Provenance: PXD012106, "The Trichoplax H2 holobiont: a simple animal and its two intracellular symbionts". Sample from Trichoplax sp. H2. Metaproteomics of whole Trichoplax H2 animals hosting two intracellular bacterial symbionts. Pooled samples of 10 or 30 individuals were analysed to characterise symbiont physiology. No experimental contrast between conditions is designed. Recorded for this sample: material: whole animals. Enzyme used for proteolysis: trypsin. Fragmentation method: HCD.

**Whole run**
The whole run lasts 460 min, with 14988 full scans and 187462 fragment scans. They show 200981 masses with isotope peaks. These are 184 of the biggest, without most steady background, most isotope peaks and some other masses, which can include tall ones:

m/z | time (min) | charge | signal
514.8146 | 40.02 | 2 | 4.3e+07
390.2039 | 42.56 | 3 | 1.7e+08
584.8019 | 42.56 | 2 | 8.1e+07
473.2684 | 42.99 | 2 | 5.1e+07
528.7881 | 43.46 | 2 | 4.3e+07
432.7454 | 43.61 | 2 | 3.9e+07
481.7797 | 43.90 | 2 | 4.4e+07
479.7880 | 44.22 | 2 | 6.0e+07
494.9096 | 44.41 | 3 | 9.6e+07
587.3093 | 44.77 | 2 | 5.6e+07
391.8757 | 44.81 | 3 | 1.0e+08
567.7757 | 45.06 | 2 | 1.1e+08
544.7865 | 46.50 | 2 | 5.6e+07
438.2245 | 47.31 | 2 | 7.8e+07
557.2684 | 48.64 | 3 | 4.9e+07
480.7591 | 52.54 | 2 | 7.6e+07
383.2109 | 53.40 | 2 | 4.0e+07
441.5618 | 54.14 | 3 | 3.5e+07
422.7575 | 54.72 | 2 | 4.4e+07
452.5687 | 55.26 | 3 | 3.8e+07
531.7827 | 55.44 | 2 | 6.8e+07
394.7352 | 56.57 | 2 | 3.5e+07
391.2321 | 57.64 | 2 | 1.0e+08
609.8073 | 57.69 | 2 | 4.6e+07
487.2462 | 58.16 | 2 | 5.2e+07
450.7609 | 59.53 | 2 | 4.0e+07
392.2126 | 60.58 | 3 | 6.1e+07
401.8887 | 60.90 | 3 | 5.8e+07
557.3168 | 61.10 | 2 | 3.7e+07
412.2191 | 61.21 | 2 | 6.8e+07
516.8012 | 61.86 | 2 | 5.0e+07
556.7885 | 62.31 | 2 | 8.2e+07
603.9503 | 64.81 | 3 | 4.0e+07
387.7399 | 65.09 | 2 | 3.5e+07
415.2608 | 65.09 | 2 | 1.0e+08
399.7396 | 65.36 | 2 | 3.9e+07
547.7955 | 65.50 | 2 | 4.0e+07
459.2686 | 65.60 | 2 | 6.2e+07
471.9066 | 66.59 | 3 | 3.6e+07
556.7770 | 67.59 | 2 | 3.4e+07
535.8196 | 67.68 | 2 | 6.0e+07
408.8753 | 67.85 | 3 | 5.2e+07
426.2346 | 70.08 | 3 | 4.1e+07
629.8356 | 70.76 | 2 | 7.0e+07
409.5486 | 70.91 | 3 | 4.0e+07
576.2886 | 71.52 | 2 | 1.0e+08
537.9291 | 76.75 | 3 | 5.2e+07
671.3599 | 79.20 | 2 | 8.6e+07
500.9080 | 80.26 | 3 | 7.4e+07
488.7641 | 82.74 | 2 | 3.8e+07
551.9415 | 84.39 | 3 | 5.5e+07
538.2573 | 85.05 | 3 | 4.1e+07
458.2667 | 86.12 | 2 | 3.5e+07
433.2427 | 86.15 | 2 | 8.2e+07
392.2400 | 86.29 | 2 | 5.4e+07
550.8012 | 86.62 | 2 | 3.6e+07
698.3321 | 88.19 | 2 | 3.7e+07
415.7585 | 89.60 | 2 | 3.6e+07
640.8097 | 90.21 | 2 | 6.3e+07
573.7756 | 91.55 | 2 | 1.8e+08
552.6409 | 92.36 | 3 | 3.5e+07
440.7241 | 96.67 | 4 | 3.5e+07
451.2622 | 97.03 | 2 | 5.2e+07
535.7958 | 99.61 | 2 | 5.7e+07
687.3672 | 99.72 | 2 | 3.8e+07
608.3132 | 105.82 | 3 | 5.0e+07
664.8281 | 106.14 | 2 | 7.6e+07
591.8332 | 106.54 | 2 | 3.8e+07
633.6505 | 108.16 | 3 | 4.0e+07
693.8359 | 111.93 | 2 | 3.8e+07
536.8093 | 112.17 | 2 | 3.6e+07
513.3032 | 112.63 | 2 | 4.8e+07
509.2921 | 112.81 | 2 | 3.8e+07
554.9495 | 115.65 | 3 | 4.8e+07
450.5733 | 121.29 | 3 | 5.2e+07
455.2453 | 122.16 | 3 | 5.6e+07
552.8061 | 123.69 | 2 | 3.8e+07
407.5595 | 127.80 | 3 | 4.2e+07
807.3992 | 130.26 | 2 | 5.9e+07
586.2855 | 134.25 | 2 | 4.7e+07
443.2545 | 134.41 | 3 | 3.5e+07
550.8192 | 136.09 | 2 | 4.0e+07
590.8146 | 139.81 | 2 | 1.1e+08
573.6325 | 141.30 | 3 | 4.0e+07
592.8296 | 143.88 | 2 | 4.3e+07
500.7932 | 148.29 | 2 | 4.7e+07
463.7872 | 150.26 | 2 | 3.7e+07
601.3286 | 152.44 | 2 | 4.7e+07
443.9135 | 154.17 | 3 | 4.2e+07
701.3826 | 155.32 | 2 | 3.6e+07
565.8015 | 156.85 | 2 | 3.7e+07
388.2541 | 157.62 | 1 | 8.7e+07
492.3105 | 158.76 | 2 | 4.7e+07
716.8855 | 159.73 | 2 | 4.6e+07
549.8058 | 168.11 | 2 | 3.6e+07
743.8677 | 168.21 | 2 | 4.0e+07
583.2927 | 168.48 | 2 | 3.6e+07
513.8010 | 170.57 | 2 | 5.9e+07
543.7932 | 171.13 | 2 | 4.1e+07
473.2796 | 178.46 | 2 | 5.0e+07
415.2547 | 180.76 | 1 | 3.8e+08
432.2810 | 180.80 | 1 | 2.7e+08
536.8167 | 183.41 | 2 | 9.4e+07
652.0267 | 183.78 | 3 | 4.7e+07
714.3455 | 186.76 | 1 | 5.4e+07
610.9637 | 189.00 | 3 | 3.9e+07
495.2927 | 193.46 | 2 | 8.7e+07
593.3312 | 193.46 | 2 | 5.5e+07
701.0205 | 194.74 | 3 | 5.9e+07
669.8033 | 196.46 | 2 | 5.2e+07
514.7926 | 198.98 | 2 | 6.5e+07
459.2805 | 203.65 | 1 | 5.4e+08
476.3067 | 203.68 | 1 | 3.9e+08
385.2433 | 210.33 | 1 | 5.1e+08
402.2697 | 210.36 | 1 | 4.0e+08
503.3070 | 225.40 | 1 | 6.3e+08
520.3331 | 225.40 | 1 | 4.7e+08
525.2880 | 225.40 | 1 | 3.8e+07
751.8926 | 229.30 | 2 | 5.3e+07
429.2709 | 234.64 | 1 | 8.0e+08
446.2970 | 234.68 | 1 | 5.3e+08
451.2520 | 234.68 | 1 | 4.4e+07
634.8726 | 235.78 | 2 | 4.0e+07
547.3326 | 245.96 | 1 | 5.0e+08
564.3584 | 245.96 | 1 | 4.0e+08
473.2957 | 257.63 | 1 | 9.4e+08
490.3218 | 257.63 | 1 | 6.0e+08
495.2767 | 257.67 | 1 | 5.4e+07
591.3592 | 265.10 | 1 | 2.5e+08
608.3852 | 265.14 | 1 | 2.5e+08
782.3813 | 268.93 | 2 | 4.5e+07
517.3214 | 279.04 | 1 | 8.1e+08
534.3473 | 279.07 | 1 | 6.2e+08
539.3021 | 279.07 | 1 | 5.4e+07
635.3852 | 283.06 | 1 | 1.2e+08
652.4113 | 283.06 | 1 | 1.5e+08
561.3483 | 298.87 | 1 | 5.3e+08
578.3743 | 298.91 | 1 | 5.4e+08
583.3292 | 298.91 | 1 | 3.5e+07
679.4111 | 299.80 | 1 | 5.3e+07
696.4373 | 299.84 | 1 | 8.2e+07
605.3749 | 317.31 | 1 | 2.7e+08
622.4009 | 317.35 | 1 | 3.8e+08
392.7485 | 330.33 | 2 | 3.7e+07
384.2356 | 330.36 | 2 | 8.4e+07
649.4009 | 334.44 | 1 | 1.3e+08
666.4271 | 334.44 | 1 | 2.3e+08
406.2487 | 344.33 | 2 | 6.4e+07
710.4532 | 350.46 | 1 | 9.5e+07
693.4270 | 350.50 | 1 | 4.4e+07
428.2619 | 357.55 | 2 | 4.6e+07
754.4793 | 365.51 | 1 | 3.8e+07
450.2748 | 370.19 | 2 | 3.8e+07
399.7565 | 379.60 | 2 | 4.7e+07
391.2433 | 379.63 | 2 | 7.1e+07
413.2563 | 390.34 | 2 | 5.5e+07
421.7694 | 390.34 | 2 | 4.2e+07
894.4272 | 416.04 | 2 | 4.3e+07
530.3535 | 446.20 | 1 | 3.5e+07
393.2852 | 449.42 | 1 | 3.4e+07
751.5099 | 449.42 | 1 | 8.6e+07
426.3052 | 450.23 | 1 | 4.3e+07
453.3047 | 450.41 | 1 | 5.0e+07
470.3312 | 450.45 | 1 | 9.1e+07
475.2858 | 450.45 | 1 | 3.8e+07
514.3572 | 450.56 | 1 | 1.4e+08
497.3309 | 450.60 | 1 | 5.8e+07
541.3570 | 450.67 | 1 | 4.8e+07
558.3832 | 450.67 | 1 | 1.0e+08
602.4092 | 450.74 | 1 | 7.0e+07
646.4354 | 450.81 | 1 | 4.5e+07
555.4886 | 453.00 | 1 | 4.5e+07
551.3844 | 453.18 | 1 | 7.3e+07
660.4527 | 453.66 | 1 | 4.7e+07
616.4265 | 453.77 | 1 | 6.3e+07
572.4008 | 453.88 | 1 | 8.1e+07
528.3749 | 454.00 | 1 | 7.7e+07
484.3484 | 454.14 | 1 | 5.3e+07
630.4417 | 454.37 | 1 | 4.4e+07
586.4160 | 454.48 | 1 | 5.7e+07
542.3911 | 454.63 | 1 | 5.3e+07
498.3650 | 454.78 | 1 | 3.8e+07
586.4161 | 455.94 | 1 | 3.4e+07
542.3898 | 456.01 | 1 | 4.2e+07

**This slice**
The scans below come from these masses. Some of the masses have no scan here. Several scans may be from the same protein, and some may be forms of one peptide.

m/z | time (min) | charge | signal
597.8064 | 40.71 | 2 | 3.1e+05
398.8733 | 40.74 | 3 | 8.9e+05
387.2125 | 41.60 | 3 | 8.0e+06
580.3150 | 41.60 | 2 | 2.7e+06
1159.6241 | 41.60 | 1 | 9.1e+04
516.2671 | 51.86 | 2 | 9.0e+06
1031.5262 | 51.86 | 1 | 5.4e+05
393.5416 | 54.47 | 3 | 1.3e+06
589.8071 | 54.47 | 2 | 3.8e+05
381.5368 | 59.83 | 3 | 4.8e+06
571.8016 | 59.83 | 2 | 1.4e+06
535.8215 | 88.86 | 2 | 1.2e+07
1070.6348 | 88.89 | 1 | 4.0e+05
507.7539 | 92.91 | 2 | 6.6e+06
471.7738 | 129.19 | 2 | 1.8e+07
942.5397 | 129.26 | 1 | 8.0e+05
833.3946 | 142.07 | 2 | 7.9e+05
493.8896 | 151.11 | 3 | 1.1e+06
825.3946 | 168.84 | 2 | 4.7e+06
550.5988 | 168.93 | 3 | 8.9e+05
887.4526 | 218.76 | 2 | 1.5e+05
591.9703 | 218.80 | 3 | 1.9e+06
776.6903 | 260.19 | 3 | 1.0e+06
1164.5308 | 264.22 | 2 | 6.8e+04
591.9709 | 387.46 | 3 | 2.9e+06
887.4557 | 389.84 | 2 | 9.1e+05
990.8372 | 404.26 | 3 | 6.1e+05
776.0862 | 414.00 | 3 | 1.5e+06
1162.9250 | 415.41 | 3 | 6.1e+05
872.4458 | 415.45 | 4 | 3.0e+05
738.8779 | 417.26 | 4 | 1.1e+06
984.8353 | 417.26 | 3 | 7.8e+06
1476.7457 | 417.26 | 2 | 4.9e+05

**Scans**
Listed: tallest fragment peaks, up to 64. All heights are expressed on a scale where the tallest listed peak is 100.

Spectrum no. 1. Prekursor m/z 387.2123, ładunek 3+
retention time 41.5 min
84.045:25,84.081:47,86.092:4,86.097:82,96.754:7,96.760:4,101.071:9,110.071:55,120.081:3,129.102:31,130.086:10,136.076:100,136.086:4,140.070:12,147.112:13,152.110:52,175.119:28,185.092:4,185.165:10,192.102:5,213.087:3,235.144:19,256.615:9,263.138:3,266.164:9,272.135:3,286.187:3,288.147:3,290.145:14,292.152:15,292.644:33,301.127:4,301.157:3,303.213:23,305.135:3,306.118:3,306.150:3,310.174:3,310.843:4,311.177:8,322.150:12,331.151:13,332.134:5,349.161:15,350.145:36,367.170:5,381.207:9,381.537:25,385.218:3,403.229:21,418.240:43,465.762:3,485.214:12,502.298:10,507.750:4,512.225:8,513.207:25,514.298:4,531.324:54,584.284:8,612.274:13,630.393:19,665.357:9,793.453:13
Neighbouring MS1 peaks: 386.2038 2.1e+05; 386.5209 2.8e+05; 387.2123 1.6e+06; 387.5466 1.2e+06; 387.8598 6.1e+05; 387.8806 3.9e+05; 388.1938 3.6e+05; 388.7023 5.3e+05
Assigned peaks:
147.112  y1
303.213  y2
152.110  y2 2+
418.240  y3
531.324  y4
266.164  y4 2+
630.393  y5
793.453  y6
465.762  y7 2+
310.843  y7 3+
367.170  b3
129.102  y1-H2O
130.086  y1-NH3
286.187  y2-NH3
514.298  y4-NH3
213.087  b2-NH3
349.161  b3-H2O
350.145  b3-NH3
512.225  b4-H2O
513.207  b4-NH3
256.615  b4-H2O 2+
612.274  b5-NH3
306.150  b5-H2O 2+
101.071  a1
381.207  precursor-H2O 3+
381.537  precursor-NH3 3+
235.144  int. YV-CO
263.138  int. YV
272.135  int. DR
301.127  int. HY
385.218  int. LDR
84.045  imm(Q-NH3)
84.081  imm(K-NH3)
86.097  imm(L/I)
110.071  imm(H)
136.076  imm(Y)
Likeliest peptide: QTHYVLDRK
Estimated probability: 0.99

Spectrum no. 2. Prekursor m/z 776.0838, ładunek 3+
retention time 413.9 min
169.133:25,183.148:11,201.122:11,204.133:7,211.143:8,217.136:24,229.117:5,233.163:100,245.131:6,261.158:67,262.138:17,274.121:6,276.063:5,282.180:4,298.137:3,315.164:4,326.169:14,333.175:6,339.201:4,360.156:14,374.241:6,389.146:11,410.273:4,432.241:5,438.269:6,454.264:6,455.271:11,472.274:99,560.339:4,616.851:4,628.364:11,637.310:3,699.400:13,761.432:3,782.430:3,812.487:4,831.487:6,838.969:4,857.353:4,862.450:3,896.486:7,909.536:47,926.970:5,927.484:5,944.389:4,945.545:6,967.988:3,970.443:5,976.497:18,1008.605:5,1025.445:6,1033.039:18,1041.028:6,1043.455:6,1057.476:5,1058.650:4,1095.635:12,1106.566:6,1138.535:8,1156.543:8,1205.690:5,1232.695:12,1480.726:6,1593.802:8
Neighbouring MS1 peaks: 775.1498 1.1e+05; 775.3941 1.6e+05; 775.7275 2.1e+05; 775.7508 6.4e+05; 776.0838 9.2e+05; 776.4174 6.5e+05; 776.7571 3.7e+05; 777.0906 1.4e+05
Assigned peaks:
262.138  y2
472.274  y4
628.364  y6
699.400  y7
812.487  y8
909.536  y9
455.271  y9 2+
1008.605  y10
1095.635  y11
1232.695  y12
616.851  y12 2+
782.430  y15 2+
838.969  y16 2+
896.486  y17 2+
976.497  y18 2+
1033.039  y19 2+
1106.566  y20 2+
261.158  b2
374.241  b3
927.484  b17 2+
454.264  y4-H2O
967.988  y18-NH3 2+
233.163  a2
183.148  int. PL-CO
201.122  int. LS
211.143  int. PL
217.136  int. ML-CO
229.117  int. DL
245.131  int. ML
274.121  int. LC[Carbamidomethyl]
276.063  int. C[Carbamidomethyl]D
282.180  int. PLA
326.169  int. PLD
339.201  int. PLAG
389.146  int. LC[Carbamidomethyl]D
438.269  int. PLAGV
Likeliest peptide: IFLC[Carbamidomethyl]DLSMLHSVPLAGVPLDK selected as M+1
Estimated probability: 0.99

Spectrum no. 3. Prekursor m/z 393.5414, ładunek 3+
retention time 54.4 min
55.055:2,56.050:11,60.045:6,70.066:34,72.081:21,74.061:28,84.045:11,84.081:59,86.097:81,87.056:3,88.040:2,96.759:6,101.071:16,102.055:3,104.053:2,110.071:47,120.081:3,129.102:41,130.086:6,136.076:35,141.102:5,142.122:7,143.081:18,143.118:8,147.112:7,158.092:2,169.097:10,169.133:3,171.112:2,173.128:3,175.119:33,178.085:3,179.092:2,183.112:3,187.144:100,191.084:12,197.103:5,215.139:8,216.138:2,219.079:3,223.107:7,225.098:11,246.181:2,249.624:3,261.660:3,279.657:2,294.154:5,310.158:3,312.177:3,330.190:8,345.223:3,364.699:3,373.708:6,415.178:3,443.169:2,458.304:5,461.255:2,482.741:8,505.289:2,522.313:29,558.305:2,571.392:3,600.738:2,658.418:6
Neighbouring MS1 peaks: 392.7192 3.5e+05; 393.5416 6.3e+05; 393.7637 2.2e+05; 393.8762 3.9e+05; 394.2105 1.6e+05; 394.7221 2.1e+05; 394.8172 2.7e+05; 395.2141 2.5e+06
Assigned peaks:
175.119  y1
312.177  y2
522.313  y4
261.660  y4 2+
330.190  y5 2+
373.708  y6 2+
482.741  y8 2+
215.139  b2
158.092  y1-NH3
505.289  y4-NH3
364.699  y6-H2O 2+
74.061  a1
187.144  a2
191.084  int. SM-CO
197.103  int. SH-CO
219.079  int. SM
225.098  int. SH
443.169  int. SMSH
60.045  imm(S)
70.066  imm(P)
86.097  imm(L/I)
104.053  imm(M)
110.071  imm(H)
Likeliest peptide: TLSMSHPLHR
Estimated probability: 0.99

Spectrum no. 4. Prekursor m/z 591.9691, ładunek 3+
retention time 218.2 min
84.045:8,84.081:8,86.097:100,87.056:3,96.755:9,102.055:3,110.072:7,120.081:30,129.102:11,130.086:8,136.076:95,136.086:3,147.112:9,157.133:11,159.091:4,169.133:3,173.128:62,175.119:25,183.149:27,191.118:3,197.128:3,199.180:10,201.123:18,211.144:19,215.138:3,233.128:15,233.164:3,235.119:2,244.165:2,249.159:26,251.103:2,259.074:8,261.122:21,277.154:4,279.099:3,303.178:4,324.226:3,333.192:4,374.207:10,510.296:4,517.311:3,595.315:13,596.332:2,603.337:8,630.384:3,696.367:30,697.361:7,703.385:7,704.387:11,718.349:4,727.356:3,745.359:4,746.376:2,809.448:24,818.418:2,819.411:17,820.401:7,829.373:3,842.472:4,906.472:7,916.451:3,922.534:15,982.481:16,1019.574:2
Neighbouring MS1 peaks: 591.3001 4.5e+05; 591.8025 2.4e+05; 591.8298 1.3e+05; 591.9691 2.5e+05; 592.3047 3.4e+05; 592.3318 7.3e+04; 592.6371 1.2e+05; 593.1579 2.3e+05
Assigned peaks:
147.112  y1
333.192  y2
718.349  y6
916.451  y8
261.122  b2
745.359  b6
129.102  y1-H2O
130.086  y1-NH3
727.356  b6-H2O
233.128  a2
173.128  int. TV-CO
183.149  int. LP-CO
201.123  int. TV
211.144  int. LP
235.119  int. PH
84.081  imm(K-NH3)
86.097  imm(L/I)
87.056  imm(N)
110.072  imm(H)
120.081  imm(F)
136.076  imm(Y)
159.091  imm(W)
Likeliest peptide: YPHTVFLPTDGNVWK
Estimated probability: 0.99

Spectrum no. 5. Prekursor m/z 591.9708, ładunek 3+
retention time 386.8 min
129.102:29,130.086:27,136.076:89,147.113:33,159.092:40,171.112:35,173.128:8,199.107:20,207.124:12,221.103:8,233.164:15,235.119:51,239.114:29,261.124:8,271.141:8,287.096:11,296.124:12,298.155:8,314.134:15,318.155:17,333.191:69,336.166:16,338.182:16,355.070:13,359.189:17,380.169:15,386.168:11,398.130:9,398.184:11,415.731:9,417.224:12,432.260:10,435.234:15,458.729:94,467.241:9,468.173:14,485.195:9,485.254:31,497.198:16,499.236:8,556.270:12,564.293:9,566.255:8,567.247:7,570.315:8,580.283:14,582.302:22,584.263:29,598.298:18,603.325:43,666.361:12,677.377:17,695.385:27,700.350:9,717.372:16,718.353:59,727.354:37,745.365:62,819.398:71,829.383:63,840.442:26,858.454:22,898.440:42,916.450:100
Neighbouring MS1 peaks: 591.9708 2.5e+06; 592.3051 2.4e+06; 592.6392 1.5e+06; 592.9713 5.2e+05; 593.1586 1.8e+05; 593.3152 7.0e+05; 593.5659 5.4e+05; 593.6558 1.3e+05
The same precursor as scan 4, but 169 min later. The peaks in common include that scan's b2, b6, y1, y2, y6 and y8.
Assigned peaks:
147.113  y1
333.191  y2
432.260  y3
603.325  y5
718.353  y6
819.398  y7
916.450  y8
458.729  y8 2+
261.124  b2
398.184  b3
598.298  b5
745.365  b6
858.454  b7
129.102  y1-H2O
130.086  y1-NH3
898.440  y8-H2O
380.169  b3-H2O
580.283  b5-H2O
727.354  b6-H2O
840.442  b7-H2O
717.372  a6
171.112  int. PT-CO
199.107  int. PT
207.124  int. PH-CO
221.103  int. HT-H2O
235.119  int. PH
239.114  int. HT
271.141  int. GNV
287.096  int. DGN
296.124  int. PTD-H2O
314.134  int. PTD
318.155  int. PHT-H2O
336.166  int. PHT
338.182  int. HTV
386.168  int. DGNV
435.234  int. PHTV
485.195  int. PTDGN
485.254  int. HTVF
582.302  int. PHTVF
584.263  int. PTDGNV
695.385  int. PHTVFL
136.076  imm(Y)
159.092  imm(W)
Likeliest peptide: YPHTVFLPTDGNVWK
Estimated probability: 0.99

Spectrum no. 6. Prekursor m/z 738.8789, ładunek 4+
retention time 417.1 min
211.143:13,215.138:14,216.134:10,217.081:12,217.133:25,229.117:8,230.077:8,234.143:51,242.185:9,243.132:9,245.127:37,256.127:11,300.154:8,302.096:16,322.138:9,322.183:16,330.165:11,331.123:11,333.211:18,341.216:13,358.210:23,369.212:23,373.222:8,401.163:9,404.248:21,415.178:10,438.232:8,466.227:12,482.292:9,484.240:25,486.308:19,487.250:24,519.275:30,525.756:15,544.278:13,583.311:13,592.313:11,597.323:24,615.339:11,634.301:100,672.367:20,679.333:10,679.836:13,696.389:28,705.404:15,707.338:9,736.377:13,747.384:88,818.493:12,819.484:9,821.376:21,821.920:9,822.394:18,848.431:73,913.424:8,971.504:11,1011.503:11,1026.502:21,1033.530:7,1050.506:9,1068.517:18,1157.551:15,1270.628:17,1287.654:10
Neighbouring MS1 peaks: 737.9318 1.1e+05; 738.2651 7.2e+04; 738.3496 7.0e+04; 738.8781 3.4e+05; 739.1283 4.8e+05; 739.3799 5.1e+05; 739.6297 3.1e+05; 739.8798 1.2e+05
Assigned peaks:
234.143  y2
333.211  y3
404.248  y4
519.275  y5
634.301  y6
747.384  y7
848.431  y8
1011.503  y9
1068.517  y10
211.143  b2
369.212  b4
482.292  b5
597.323  b6
696.389  b7
1026.502  b10
1157.551  b11
1270.628  b12
821.920  b15 2+
971.504  b18 2+
216.134  y2-H2O
1050.506  y10-H2O
525.756  y10-H2O 2+
341.216  a4
215.138  int. TL
217.133  int. PF-CO
229.117  int. LD
230.077  int. ND
242.185  int. LK
243.132  int. LE
245.127  int. PF
256.127  int. PSA
300.154  int. ALD
302.096  int. DDA
322.138  int. GYT
330.165  int. TLD
331.123  int. TND
358.210  int. PFL
373.222  int. MLK
401.163  int. DDAV
415.178  int. LDDA
484.240  int. PSALD
486.308  int. LKPF
487.250  int. PFLE
544.278  int. PFLEG
707.338  int. PFLEGY
Likeliest peptide: IPSALDVTNDMLKPFLEGYTLDDAVSK
Estimated probability: 0.99

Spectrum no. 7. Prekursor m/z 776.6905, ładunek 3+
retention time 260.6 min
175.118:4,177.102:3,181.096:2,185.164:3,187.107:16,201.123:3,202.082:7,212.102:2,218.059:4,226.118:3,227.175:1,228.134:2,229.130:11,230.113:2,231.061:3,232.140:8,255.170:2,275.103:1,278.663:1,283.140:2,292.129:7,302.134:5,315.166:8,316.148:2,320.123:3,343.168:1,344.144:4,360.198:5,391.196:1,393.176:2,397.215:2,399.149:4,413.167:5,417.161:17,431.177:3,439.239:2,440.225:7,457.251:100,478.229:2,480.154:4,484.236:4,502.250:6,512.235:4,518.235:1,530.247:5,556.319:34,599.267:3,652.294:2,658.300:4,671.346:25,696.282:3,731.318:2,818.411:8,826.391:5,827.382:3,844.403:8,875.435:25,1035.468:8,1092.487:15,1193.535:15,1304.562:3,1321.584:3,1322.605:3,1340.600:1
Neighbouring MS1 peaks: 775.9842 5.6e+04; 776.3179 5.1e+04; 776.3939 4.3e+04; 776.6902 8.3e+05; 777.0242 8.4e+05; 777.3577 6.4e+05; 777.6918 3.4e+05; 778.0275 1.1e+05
Assigned peaks:
175.118  y1
232.140  y2
360.198  y3
457.251  y4
229.130  y4 2+
556.319  y5
278.663  y5 2+
671.346  y6
818.411  y7
875.435  y8
1035.468  y9
518.235  y9 2+
1092.487  y10
1193.535  y11
1321.584  y12
187.107  b2
302.134  b3
417.161  b4
530.247  b5
731.318  b7
844.403  b8
343.168  y3-NH3
439.239  y4-H2O
440.225  y4-NH3
1304.562  y12-NH3
652.294  y12-H2O 2+
399.149  b4-H2O
512.235  b5-H2O
599.267  b6-H2O
826.391  b8-H2O
827.382  b8-NH3
502.250  a5
201.123  int. IS
202.082  int. SN
212.102  int. QT-H2O
218.059  int. GC[Carbamidomethyl]
226.118  int. PQ
228.134  int. NL
230.113  int. QT
231.061  int. DD
283.140  int. PQG
292.129  int. YQ
315.166  int. ISN
316.148  int. DIS
320.123  int. GFD
344.144  int. DDI
391.196  int. NLY
393.176  int. YQT
431.177  int. DDIS
478.229  int. SNLY
480.154  int. C[Carbamidomethyl]GFD
Likeliest peptide: SVDDISNLYQTGC[Carbamidomethyl]GFDVPQGR
Estimated probability: 0.99

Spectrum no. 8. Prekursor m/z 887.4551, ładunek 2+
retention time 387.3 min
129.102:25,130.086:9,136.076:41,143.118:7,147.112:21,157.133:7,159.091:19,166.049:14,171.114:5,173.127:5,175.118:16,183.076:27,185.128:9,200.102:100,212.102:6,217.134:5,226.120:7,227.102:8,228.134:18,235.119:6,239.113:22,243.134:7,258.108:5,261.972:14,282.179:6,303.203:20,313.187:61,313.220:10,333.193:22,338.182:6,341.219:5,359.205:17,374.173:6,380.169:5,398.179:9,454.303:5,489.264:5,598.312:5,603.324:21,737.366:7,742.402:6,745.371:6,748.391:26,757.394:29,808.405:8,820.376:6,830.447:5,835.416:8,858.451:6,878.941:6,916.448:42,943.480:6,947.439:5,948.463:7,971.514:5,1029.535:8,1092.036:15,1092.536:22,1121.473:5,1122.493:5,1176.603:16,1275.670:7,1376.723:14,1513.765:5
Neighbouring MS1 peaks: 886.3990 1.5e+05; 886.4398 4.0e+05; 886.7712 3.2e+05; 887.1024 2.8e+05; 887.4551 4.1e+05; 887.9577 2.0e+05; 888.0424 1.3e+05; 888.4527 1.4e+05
Same neutral mass as scan 5, at another charge and at about the same time. Shared peaks include scan 5's b3, b6, b7, y1, y2, y5 and y8.
Assigned peaks:
147.112  y1
333.193  y2
603.324  y5
916.448  y8
1029.535  y9
1176.603  y10
1275.670  y11
1376.723  y12
1513.765  y13
757.394  y13 2+
398.179  b3
745.371  b6
858.451  b7
129.102  y1-H2O
130.086  y1-NH3
748.391  y13-H2O 2+
380.169  b3-H2O
878.941  precursor-NH3 2+
338.182  int. HTV
136.076  imm(Y)
159.091  imm(W)
Likeliest peptide: YPHTVFLPTDGNVWK
Estimated probability: 0.99

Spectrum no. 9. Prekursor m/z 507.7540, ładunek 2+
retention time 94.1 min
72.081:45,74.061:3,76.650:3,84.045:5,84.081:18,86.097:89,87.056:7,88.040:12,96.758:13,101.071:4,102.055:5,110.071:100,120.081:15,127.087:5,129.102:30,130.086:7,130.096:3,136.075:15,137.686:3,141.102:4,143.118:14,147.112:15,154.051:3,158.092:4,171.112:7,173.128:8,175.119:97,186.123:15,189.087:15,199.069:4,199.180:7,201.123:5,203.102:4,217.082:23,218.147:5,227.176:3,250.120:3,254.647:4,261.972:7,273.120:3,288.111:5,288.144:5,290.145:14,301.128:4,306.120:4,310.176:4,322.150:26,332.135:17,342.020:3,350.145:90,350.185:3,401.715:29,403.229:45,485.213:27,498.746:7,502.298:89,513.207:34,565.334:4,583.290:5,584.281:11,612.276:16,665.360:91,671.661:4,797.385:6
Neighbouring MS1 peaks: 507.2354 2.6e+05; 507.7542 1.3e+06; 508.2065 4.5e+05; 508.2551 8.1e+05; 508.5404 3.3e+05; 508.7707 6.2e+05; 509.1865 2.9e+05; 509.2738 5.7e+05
Assigned peaks:
175.119  y1
290.145  y2
403.229  y3
502.298  y4
665.360  y5
401.715  y6 2+
350.145  b3
513.207  b4
612.276  b5
158.092  y1-NH3
273.120  y2-NH3
332.135  b3-H2O
84.045  a1
322.150  a3
485.213  a4
584.281  a5
498.746  precursor-H2O 2+
301.128  int. HY
72.081  imm(V)
74.061  imm(T)
86.097  imm(L/I)
88.040  imm(D)
101.071  imm(Q)
110.071  imm(H)
136.075  imm(Y)
Likeliest peptide: [Gln->pyro-Glu]-QTHYVLDR
Estimated probability: 0.99

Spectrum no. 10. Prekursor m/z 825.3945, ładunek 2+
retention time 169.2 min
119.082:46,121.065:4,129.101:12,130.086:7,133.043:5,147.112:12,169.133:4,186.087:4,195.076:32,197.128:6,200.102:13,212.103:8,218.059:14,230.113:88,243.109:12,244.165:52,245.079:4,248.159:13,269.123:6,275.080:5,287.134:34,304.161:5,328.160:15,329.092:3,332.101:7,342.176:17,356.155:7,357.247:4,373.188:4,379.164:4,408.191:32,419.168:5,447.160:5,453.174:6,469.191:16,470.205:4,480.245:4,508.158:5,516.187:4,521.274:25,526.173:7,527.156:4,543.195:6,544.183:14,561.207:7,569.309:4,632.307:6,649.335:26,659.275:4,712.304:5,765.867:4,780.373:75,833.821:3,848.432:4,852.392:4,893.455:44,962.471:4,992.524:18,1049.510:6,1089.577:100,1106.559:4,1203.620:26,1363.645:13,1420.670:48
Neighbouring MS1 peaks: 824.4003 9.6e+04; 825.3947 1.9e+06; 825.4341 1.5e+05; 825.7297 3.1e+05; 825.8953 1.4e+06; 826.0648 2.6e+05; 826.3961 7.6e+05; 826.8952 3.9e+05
Assigned peaks:
147.112  y1
248.159  y2
408.191  y3
521.274  y4
649.335  y5
780.373  y6
893.455  y7
992.524  y8
1089.577  y9
1203.620  y10
1363.645  y11
1420.670  y12
230.113  b2
287.134  b3
447.160  b4
561.207  b5
129.101  y1-H2O
130.086  y1-NH3
632.307  y5-NH3
765.867  y13-H2O 2+
212.103  b2-H2O
269.123  b3-H2O
543.195  b5-H2O
544.183  b5-NH3
419.168  a4
169.133  int. PV-CO
186.087  int. QG
197.128  int. PV
218.059  int. GC[Carbamidomethyl]
275.080  int. C[Carbamidomethyl]N
332.101  int. GC[Carbamidomethyl]N
373.188  int. IMQ
569.309  int. PVIMQ
133.043  imm(C(cam))
Likeliest peptide: TQGC[Carbamidomethyl]NPVIMQLC[Carbamidomethyl]TK
Estimated probability: 0.99

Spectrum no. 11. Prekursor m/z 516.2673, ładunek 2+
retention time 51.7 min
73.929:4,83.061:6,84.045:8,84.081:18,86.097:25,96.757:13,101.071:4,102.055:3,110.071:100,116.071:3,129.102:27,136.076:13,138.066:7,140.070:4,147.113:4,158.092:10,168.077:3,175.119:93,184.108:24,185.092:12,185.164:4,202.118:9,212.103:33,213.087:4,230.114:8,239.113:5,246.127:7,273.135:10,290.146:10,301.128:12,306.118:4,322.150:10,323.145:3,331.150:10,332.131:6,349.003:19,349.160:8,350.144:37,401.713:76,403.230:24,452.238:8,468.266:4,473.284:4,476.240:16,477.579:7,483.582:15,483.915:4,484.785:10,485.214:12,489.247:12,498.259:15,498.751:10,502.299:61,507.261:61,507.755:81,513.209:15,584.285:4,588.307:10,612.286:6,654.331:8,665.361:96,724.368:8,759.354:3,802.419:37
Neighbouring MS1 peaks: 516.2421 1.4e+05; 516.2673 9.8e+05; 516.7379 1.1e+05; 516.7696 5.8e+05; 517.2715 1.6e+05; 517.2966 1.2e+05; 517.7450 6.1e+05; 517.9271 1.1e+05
Against scan 9, the neutral mass is about 17.03 Da heavier. Shared peaks include scan 9's y1, y2, y3, y4, y5 and y6 2+.
Assigned peaks:
175.119  y1
290.146  y2
403.230  y3
502.299  y4
665.361  y5
802.419  y6
401.713  y6 2+
452.238  y7 2+
230.114  b2
158.092  y1-NH3
212.103  b2-H2O
213.087  b2-NH3
349.160  b3-H2O
350.144  b3-NH3
513.209  b4-NH3
101.071  a1
202.118  a2
507.261  precursor-H2O 2+
507.755  precursor-NH3 2+
239.113  int. TH
273.135  int. HY-CO
301.128  int. HY
84.045  imm(Q-NH3)
86.097  imm(L/I)
110.071  imm(H)
136.076  imm(Y)
Likeliest peptide: QTHYVLDR
Estimated probability: 0.99

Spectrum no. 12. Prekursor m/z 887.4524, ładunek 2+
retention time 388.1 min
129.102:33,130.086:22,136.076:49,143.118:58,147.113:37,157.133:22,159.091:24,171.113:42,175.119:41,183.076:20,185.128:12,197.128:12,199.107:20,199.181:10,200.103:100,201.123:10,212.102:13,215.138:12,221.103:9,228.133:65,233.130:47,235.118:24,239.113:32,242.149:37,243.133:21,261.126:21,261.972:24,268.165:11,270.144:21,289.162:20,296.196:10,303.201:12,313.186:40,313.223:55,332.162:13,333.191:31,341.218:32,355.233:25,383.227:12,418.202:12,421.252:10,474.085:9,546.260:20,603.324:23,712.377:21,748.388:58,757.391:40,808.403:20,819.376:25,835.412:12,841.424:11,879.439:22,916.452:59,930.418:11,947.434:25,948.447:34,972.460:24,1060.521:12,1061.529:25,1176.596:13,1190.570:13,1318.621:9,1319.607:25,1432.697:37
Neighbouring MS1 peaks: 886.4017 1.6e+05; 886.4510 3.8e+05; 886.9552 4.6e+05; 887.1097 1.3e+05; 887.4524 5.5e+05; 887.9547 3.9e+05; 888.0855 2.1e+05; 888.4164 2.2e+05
The same neutral mass as scan 5, in a different charge state. Recurring here: that scan's b2, y1, y2, y5 and y8.
Assigned peaks:
147.113  y1
333.191  y2
603.324  y5
916.452  y8
1176.596  y10
757.391  y13 2+
261.126  b2
129.102  y1-H2O
130.086  y1-NH3
748.388  y13-H2O 2+
233.130  a2
136.076  imm(Y)
159.091  imm(W)
Likeliest peptide: YPHTVFLPTDGNVWK
Estimated probability: 0.90
Probably mixed in: VAGILEEIQC[Carbamidomethyl]LQENR, charge 2, m/z 886.45; its peaks: b2 171.113, y1 175.119, b3 228.133, y2 289.162, b4 341.218, y3 418.202, y4 546.260, y6 819.376, y7 947.434, y8 1060.521

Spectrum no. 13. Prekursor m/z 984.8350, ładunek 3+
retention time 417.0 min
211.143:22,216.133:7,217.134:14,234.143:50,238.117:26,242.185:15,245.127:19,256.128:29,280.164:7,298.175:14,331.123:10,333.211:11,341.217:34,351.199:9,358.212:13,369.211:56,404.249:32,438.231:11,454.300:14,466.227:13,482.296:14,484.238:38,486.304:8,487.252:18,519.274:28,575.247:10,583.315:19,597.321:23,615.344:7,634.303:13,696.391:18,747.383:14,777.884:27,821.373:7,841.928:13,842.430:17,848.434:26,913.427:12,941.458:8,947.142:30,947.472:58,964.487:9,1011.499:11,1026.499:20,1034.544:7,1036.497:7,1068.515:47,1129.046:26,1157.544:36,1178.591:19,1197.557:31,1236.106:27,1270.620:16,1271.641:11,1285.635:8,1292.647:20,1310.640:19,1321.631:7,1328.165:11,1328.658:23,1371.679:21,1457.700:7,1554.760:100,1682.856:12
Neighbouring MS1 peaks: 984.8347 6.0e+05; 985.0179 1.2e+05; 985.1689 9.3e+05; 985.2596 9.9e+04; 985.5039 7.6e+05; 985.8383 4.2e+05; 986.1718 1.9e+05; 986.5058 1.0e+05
The same neutral mass as scan 6, at another charge and at about the same time. The peaks in common include that scan's y3, y4, y5, y6, y7, y8, y9 and y10.
Assigned peaks:
234.143  y2
333.211  y3
404.249  y4
519.274  y5
634.303  y6
747.383  y7
848.434  y8
1011.499  y9
1068.515  y10
1197.557  y11
1310.640  y12
1457.700  y13
1554.760  y14
777.884  y14 2+
1682.856  y15
841.928  y15 2+
1129.046  y20 2+
1178.591  y21 2+
1236.106  y22 2+
1292.647  y23 2+
1328.165  y24 2+
1371.679  y25 2+
947.142  y26 3+
211.143  b2
298.175  b3
369.211  b4
482.296  b5
597.321  b6
696.391  b7
1026.499  b10
1157.544  b11
1270.620  b12
216.133  y2-H2O
280.164  b3-H2O
351.199  b4-H2O
341.217  a4
454.300  a5
217.134  int. PF-CO
238.117  int. PSA-H2O
242.185  int. LK
245.127  int. PF
256.128  int. PSA
331.123  int. TND
358.212  int. PFL
484.238  int. PSALD
486.304  int. LKPF
487.252  int. PFLE
842.430  y15 2+ isotope
947.472  y26 3+ isotope
1328.658  y24 2+ isotope
Likeliest peptide: IPSALDVTNDMLKPFLEGYTLDDAVSK
Estimated probability: 0.99

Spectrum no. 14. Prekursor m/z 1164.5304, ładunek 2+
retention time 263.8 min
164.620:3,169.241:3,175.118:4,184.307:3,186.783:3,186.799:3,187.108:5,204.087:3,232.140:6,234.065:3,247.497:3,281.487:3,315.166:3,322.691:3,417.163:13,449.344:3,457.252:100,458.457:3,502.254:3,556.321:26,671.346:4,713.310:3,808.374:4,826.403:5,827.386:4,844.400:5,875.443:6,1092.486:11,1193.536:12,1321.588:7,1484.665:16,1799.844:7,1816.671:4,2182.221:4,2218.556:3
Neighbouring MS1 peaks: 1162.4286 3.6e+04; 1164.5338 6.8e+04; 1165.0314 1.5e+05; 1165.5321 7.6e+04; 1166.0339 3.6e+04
Same neutral mass as scan 7, at another charge, but 3 min later. Shared peaks include that scan's y2, y4, y5, y6, y8, y10, y11 and y12.
Assigned peaks:
175.118  y1
232.140  y2
457.252  y4
556.321  y5
671.346  y6
875.443  y8
1092.486  y10
1193.536  y11
1321.588  y12
1484.665  y13
187.108  b2
417.163  b4
844.400  b8
713.310  b7-H2O
826.403  b8-H2O
827.386  b8-NH3
315.166  int. ISN
Likeliest peptide: SVDDISNLYQTGC[Carbamidomethyl]GFDVPQGR
Estimated probability: 0.99

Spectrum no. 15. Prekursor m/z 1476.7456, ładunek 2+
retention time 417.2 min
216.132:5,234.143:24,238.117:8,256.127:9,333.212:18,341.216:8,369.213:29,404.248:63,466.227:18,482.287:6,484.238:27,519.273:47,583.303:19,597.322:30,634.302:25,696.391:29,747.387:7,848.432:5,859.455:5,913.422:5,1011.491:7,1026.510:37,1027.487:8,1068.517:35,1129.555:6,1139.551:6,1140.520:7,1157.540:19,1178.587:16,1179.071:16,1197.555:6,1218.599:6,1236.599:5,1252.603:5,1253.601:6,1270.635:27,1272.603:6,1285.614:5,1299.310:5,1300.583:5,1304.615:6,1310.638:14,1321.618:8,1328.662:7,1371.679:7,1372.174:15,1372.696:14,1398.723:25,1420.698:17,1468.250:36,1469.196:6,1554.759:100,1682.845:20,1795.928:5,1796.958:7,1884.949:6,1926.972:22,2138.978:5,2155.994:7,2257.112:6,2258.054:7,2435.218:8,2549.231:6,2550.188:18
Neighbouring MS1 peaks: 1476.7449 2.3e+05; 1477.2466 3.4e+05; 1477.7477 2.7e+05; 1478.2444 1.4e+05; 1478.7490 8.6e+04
Same neutral mass as scan 13, at another charge and at about the same time. The peaks in common include that scan's y9, y10, y11, y12, y14, y15, y21 2+ and y25 2+.
Assigned peaks:
234.143  y2
333.212  y3
404.248  y4
519.273  y5
634.302  y6
747.387  y7
848.432  y8
1011.491  y9
1068.517  y10
1197.555  y11
1310.638  y12
1554.759  y14
1682.845  y15
1795.928  y16
1926.972  y17
2257.112  y20
1178.587  y21 2+
1371.679  y25 2+
369.213  b4
482.287  b5
597.322  b6
696.391  b7
1026.510  b10
1157.540  b11
1270.635  b12
1398.723  b13
1884.949  b17
2549.231  b23
216.132  y2-H2O
1139.551  b11-H2O
1140.520  b11-NH3
1252.603  b12-H2O
1253.601  b12-NH3
341.216  a4
1129.555  a11
1468.250  precursor-NH3 2+
238.117  int. PSA-H2O
256.127  int. PSA
484.238  int. PSALD
583.303  int. PSALDV
1372.174  y25 2+ isotope
Likeliest peptide: IPSALDVTNDMLKPFLEGYTLDDAVSK
Estimated probability: 0.98

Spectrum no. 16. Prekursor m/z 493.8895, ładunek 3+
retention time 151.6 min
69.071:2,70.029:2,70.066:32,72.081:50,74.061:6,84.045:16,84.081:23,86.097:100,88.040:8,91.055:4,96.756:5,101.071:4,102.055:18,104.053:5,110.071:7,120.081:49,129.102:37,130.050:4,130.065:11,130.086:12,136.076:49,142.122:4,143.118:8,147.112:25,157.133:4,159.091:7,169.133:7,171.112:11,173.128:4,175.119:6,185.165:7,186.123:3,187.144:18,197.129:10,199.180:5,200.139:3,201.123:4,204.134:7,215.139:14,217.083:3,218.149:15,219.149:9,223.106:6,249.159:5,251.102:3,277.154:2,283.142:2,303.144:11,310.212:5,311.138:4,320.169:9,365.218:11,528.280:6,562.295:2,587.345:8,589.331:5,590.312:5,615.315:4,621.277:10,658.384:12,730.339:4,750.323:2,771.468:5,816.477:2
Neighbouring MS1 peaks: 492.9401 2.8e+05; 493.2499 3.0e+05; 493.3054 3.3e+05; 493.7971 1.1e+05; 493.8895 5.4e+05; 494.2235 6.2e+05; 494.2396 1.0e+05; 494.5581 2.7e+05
Assigned peaks:
147.112  y1
74.061  y1 2+
218.149  y2
365.218  y3
528.280  y4
615.315  y5
730.339  y6
320.169  b2
621.277  b4
311.138  b4 2+
750.323  b5
129.102  y1-H2O
130.086  y1-NH3
200.139  y2-H2O
201.123  y2-NH3
303.144  b2-NH3
84.045  imm(E-H2O)
84.081  imm(K-NH3)
88.040  imm(D)
102.055  imm(E)
120.081  imm(F)
136.076  imm(Y)
159.091  imm(W)
Likeliest peptide: YRWDEDSYFAK
Estimated probability: 0.99

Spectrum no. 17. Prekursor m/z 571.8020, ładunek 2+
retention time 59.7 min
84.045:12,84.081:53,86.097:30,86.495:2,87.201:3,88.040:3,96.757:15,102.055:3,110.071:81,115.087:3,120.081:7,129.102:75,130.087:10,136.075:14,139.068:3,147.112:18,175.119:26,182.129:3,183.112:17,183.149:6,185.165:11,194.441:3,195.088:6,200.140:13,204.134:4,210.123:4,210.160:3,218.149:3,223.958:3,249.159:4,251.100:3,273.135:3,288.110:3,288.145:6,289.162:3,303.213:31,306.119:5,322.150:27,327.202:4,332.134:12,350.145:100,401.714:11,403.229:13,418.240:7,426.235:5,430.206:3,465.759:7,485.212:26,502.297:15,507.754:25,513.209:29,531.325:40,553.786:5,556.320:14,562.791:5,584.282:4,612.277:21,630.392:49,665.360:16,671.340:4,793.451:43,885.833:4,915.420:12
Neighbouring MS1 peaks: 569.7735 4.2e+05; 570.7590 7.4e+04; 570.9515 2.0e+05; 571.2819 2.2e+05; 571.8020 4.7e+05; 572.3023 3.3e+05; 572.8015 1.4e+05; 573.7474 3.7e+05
Relative to scan 1, the neutral mass is about 17.03 Da lighter. The peaks in common include scan 1's y1, y2, y3, y4, y5, y6 and y7 2+. Shifted by that mass: that scan's b3 to 350.145.
Assigned peaks:
147.112  y1
303.213  y2
418.240  y3
531.325  y4
630.392  y5
793.451  y6
465.759  y7 2+
350.145  b3
513.209  b4
612.277  b5
129.102  y1-H2O
130.087  y1-NH3
332.134  b3-H2O
84.045  a1
322.150  a3
485.212  a4
584.282  a5
562.791  precursor-H2O 2+
84.081  imm(K-NH3)
86.097  imm(L/I)
88.040  imm(D)
110.071  imm(H)
136.075  imm(Y)
Likeliest peptide: [Gln->pyro-Glu]-QTHYVLDRK
Estimated probability: 0.99

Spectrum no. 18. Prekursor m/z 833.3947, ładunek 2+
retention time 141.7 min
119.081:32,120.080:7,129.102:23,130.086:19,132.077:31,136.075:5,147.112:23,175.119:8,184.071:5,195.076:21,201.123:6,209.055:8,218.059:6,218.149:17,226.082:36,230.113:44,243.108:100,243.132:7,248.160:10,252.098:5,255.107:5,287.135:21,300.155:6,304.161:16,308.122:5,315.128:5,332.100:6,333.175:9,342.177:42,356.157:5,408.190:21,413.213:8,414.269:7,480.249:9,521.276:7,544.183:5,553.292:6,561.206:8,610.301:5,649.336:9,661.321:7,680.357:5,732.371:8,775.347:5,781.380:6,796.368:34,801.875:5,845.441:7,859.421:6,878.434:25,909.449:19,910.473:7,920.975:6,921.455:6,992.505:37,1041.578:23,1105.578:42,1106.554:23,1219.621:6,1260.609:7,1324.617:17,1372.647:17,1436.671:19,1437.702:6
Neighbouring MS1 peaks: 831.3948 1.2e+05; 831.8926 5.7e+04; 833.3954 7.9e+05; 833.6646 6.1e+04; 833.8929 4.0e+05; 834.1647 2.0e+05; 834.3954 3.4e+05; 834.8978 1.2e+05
Against scan 10, the neutral mass is about 16.00 Da heavier. The peaks in common include scan 10's b2, b3, b5, y1, y2, y3, y4 and y5. Moved by the same mass: that scan's y6 to 796.368, y7 to 909.449, y9 to 1105.578, y10 to 1219.621, y12 to 1436.671.
Assigned peaks:
147.112  y1
248.160  y2
408.190  y3
521.276  y4
649.336  y5
796.368  y6
909.449  y7
1105.578  y9
553.292  y9 2+
1219.621  y10
1436.671  y12
230.113  b2
287.135  b3
561.206  b5
129.102  y1-H2O
130.086  y1-NH3
732.371  y6-CH4SO
1041.578  y9-CH4SO
544.183  b5-NH3
332.100  int. GC[Carbamidomethyl]N
Likeliest peptide: TQGC[Carbamidomethyl]NPVIM[Oxidation]QLC[Carbamidomethyl]TK
Estimated probability: 0.99

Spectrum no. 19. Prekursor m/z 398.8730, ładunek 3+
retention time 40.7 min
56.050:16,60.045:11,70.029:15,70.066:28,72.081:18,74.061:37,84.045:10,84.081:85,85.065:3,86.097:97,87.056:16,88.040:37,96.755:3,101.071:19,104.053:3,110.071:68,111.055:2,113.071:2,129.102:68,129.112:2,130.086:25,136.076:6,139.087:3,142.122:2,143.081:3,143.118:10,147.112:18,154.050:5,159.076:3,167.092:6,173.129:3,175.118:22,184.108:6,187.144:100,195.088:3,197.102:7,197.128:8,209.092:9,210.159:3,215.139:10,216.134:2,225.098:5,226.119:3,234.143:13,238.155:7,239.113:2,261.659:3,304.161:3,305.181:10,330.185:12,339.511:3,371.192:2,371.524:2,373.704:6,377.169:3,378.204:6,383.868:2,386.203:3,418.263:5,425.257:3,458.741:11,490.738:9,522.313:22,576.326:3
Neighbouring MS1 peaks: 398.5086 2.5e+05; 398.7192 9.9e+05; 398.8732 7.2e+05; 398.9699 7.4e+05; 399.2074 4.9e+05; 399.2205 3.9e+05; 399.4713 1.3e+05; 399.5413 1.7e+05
Compared with scan 3, this peptide measures about 15.99 Da heavier. The peaks in common include that scan's b2, y1, y4, y4 2+, y5 2+ and y6 2+. Moved by the same mass, divided by the ion's charge: scan 3's y8 2+ to 490.738.
Assigned peaks:
175.118  y1
425.257  y3
522.313  y4
261.659  y4 2+
330.185  y5 2+
373.704  y6 2+
490.738  y8 2+
215.139  b2
458.741  y8-CH4SO 2+
197.128  b2-H2O
74.061  a1
187.144  a2
197.102  int. SH-CO
225.098  int. SH
60.045  imm(S)
70.066  imm(P)
86.097  imm(L/I)
104.053  imm(M)
110.071  imm(H)
129.112  imm(R)
Likeliest peptide: TLSM[Oxidation]SHPLHR
Estimated probability: 0.99

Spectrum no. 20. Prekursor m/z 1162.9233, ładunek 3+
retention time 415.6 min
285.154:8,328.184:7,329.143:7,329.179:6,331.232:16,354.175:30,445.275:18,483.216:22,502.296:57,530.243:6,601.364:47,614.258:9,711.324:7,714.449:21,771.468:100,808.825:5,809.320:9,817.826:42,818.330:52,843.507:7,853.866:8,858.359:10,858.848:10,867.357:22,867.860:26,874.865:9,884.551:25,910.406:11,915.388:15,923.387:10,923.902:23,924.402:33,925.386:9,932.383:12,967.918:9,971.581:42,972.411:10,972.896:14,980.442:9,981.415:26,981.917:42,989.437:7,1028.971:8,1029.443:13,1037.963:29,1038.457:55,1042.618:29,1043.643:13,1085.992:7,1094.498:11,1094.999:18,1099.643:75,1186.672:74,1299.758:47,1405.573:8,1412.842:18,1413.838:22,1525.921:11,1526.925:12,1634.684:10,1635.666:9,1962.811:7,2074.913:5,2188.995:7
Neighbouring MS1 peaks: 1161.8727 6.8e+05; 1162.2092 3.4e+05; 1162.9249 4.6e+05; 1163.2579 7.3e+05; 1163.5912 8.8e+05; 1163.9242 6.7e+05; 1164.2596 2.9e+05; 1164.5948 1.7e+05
Assigned peaks:
331.232  y3
445.275  y4
502.296  y5
601.364  y6
714.449  y7
771.468  y8
884.551  y9
971.581  y10
1042.618  y11
1099.643  y12
1186.672  y13
1299.758  y14
1412.842  y15
1525.921  y16
711.324  b6
989.437  b8
981.415  b16 2+
2074.913  b17
1037.963  b17 2+
1094.498  b18 2+
972.411  b8-NH3
972.896  b16-NH3 2+
1029.443  b17-NH3 2+
1085.992  b18-NH3 2+
285.154  int. GNL
328.184  int. DVL
329.143  int. NDV
329.179  int. LSGA
354.175  int. PQQ
483.216  int. PQQE
614.258  int. PQQEM
981.917  b16 2+ isotope
1038.457  b17 2+ isotope
1094.999  b18 2+ isotope
1413.838  y15 isotope
1526.925  y16 isotope
Likeliest peptide: DLPQQEMFTDHYQNDVLILSGASLGIVGNLAK
Estimated probability: 0.99

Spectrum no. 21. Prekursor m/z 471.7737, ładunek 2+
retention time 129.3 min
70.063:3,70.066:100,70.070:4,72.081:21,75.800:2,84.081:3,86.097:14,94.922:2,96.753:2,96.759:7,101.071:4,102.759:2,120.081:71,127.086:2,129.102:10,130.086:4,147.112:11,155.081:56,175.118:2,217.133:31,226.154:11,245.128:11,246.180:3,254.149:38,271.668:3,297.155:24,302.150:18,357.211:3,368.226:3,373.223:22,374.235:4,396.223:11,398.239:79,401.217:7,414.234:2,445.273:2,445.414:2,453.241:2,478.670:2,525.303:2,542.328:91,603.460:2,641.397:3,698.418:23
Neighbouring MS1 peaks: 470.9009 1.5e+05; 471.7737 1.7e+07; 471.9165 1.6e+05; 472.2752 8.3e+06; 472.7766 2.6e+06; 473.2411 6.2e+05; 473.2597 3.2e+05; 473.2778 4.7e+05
Assigned peaks:
147.112  y1
246.180  y2
374.235  y3
445.273  y4
542.328  y5
271.668  y5 2+
641.397  y6
698.418  y7
398.239  y8 2+
245.128  b2
302.150  b3
401.217  b4
129.102  y1-H2O
130.086  y1-NH3
357.211  y3-NH3
525.303  y5-NH3
217.133  a2
373.223  a4
127.086  int. PG-CO
155.081  int. PG
254.149  int. PGV
297.155  int. PAQ
396.223  int. VPAQ
70.066  imm(P)
72.081  imm(V)
84.081  imm(K-NH3)
101.071  imm(Q)
120.081  imm(F)
Likeliest peptide: FPGVPAQVK
Estimated probability: 0.99

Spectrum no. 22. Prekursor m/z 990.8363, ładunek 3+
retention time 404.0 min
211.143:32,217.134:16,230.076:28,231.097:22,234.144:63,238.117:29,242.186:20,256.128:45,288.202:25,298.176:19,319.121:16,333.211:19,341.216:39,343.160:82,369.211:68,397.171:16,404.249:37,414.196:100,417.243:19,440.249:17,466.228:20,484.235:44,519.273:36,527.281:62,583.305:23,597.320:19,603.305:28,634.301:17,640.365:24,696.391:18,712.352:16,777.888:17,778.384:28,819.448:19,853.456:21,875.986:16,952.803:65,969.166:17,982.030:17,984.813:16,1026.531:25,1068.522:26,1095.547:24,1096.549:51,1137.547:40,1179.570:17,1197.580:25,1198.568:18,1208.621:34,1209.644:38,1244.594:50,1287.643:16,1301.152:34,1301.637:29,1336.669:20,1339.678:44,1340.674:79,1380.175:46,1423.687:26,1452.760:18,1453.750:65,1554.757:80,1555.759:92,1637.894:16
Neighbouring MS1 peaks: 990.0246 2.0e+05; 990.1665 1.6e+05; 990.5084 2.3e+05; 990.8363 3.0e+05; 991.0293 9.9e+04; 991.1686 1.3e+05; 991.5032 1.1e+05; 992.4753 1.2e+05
Assigned peaks:
234.144  y2
333.211  y3
404.249  y4
519.273  y5
634.301  y6
1068.522  y10
1197.580  y11
1554.757  y14
777.888  y14 2+
1137.547  y20 2+
1244.594  y22 2+
1301.152  y23 2+
1336.669  y24 2+
1380.175  y25 2+
952.803  y26 3+
211.143  b2
298.176  b3
369.211  b4
597.320  b6
696.391  b7
1179.570  y11-H2O
341.216  a4
969.166  precursor-CH4SO 3+
984.813  precursor-NH3 3+
238.117  int. PSA-H2O
256.128  int. PSA
583.305  int. PSALDV
778.384  y14 2+ isotope
1555.759  y14 isotope
Likeliest peptide: IPSALDVTN[Deamidated]DM[Oxidation]LKPFLEGYTLDDAVSK selected as M+1
Estimated probability: 0.85
Alternative assignments: IPSALDVTNDM[Oxidation]LKPFLEGYTLDDAVSK selected as M+2 (0.05)
A deamidated peptide is hard to tell from a heavier isotope of the unmodified one.

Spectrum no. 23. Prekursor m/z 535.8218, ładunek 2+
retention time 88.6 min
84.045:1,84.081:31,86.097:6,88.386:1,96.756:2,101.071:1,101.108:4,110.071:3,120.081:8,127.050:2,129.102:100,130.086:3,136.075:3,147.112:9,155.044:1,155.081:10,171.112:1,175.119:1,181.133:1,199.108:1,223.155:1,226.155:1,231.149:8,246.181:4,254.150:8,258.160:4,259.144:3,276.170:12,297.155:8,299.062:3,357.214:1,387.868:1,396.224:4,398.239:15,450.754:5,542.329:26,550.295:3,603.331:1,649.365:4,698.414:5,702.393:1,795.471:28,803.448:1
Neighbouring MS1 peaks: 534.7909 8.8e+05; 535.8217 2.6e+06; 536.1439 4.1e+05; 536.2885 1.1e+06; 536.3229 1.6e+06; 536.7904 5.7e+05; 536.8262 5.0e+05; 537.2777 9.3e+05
Compared with scan 21, this peptide measures about 128.10 Da heavier. The peaks in common include scan 21's y1, y2, y5, y7 and y8 2+.
Assigned peaks:
147.112  y1
246.181  y2
542.329  y5
698.414  y7
795.471  y8
398.239  y8 2+
276.170  b2
129.102  y1-H2O
130.086  y1-NH3
357.214  y3-NH3
258.160  b2-H2O
259.144  b2-NH3
101.108  a1
254.150  int. PGV
297.155  int. PAQ
396.224  int. VPAQ
550.295  int. PGVPAQ
84.045  imm(Q-NH3)
84.081  imm(K-NH3)
101.071  imm(Q)
120.081  imm(F)
Likeliest peptide: KFPGVPAQVK
Estimated probability: 0.99

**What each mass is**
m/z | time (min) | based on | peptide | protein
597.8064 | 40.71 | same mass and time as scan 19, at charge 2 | TLSM[Oxidation]SHPLHR | Lipoxygenase domain-containing protein (B3RR87)
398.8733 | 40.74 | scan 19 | TLSM[Oxidation]SHPLHR | Lipoxygenase domain-containing protein (B3RR87)
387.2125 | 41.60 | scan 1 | QTHYVLDRK | Lipoxygenase domain-containing protein (B3RR87)
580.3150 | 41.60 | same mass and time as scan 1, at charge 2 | QTHYVLDRK | Lipoxygenase domain-containing protein (B3RR87)
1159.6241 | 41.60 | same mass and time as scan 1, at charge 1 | QTHYVLDRK | Lipoxygenase domain-containing protein (B3RR87)
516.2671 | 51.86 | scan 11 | QTHYVLDR | Lipoxygenase domain-containing protein (B3RR87)
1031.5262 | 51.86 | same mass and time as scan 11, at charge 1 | QTHYVLDR | Lipoxygenase domain-containing protein (B3RR87)
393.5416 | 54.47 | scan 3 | TLSMSHPLHR | Lipoxygenase domain-containing protein (B3RR87)
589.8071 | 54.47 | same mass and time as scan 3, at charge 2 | TLSMSHPLHR | Lipoxygenase domain-containing protein (B3RR87)
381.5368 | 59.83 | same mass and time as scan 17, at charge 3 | [Gln->pyro-Glu]-QTHYVLDRK | Lipoxygenase domain-containing protein (B3RR87)
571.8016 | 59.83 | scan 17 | [Gln->pyro-Glu]-QTHYVLDRK | Lipoxygenase domain-containing protein (B3RR87)
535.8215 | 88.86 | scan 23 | KFPGVPAQVK | Lipoxygenase domain-containing protein (B3RR87)
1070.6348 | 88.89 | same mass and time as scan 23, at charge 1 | KFPGVPAQVK | Lipoxygenase domain-containing protein (B3RR87)
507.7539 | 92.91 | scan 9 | [Gln->pyro-Glu]-QTHYVLDR | Lipoxygenase domain-containing protein (B3RR87)
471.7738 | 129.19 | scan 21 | FPGVPAQVK | Lipoxygenase domain-containing protein (B3RR87)
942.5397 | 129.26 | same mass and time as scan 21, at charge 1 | FPGVPAQVK | Lipoxygenase domain-containing protein (B3RR87)
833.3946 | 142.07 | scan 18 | TQGC[Carbamidomethyl]NPVIM[Oxidation]QLC[Carbamidomethyl]TK | Lipoxygenase domain-containing protein (B3RR87)
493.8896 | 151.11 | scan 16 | YRWDEDSYFAK | Lipoxygenase domain-containing protein (B3RR87)
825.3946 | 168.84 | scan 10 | TQGC[Carbamidomethyl]NPVIMQLC[Carbamidomethyl]TK | Lipoxygenase domain-containing protein (B3RR87)
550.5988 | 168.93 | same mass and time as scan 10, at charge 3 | TQGC[Carbamidomethyl]NPVIMQLC[Carbamidomethyl]TK | Lipoxygenase domain-containing protein (B3RR87)
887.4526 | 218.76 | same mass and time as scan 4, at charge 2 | YPHTVFLPTDGNVWK | Lipoxygenase domain-containing protein (B3RR87)
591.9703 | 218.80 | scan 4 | YPHTVFLPTDGNVWK | Lipoxygenase domain-containing protein (B3RR87)
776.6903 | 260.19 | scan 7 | SVDDISNLYQTGC[Carbamidomethyl]GFDVPQGR | Lipoxygenase domain-containing protein (B3RR87)
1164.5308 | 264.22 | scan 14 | SVDDISNLYQTGC[Carbamidomethyl]GFDVPQGR | Lipoxygenase domain-containing protein (B3RR87)
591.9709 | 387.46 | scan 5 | YPHTVFLPTDGNVWK | Lipoxygenase domain-containing protein (B3RR87)
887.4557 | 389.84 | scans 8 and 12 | YPHTVFLPTDGNVWK | Lipoxygenase domain-containing protein (B3RR87)
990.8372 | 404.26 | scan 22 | IPSALDVTN[Deamidated]DM[Oxidation]LKPFLEGYTLDDAVSK selected as M+1 | Lipoxygenase domain-containing protein (B3RR87)
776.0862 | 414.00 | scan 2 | IFLC[Carbamidomethyl]DLSMLHSVPLAGVPLDK selected as M+1 | Lipoxygenase domain-containing protein (B3RR87)
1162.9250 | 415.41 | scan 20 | DLPQQEMFTDHYQNDVLILSGASLGIVGNLAK | Lipoxygenase domain-containing protein (B3RR87)
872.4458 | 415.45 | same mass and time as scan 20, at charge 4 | DLPQQEMFTDHYQNDVLILSGASLGIVGNLAK | Lipoxygenase domain-containing protein (B3RR87)
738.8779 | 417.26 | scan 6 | IPSALDVTNDMLKPFLEGYTLDDAVSK | Lipoxygenase domain-containing protein (B3RR87)
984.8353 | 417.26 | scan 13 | IPSALDVTNDMLKPFLEGYTLDDAVSK | Lipoxygenase domain-containing protein (B3RR87)
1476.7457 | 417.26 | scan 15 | IPSALDVTNDMLKPFLEGYTLDDAVSK | Lipoxygenase domain-containing protein (B3RR87)

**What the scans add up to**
- Scans 1, 2, 3, 4, 5, 6, 7, 8, 9, 10, 11, 12, 13, 14, 15, 16, 17, 18, 19, 20, 21, 22 and 23: 12 peptides of Lipoxygenase domain-containing protein (TRIADDRAFT_63720, B3RR87, Trichoplax adhaerens). These scans cover residues 145-194, 202-233, 236-276, 279-299, 331-345 and 382-391 of its 660 residues.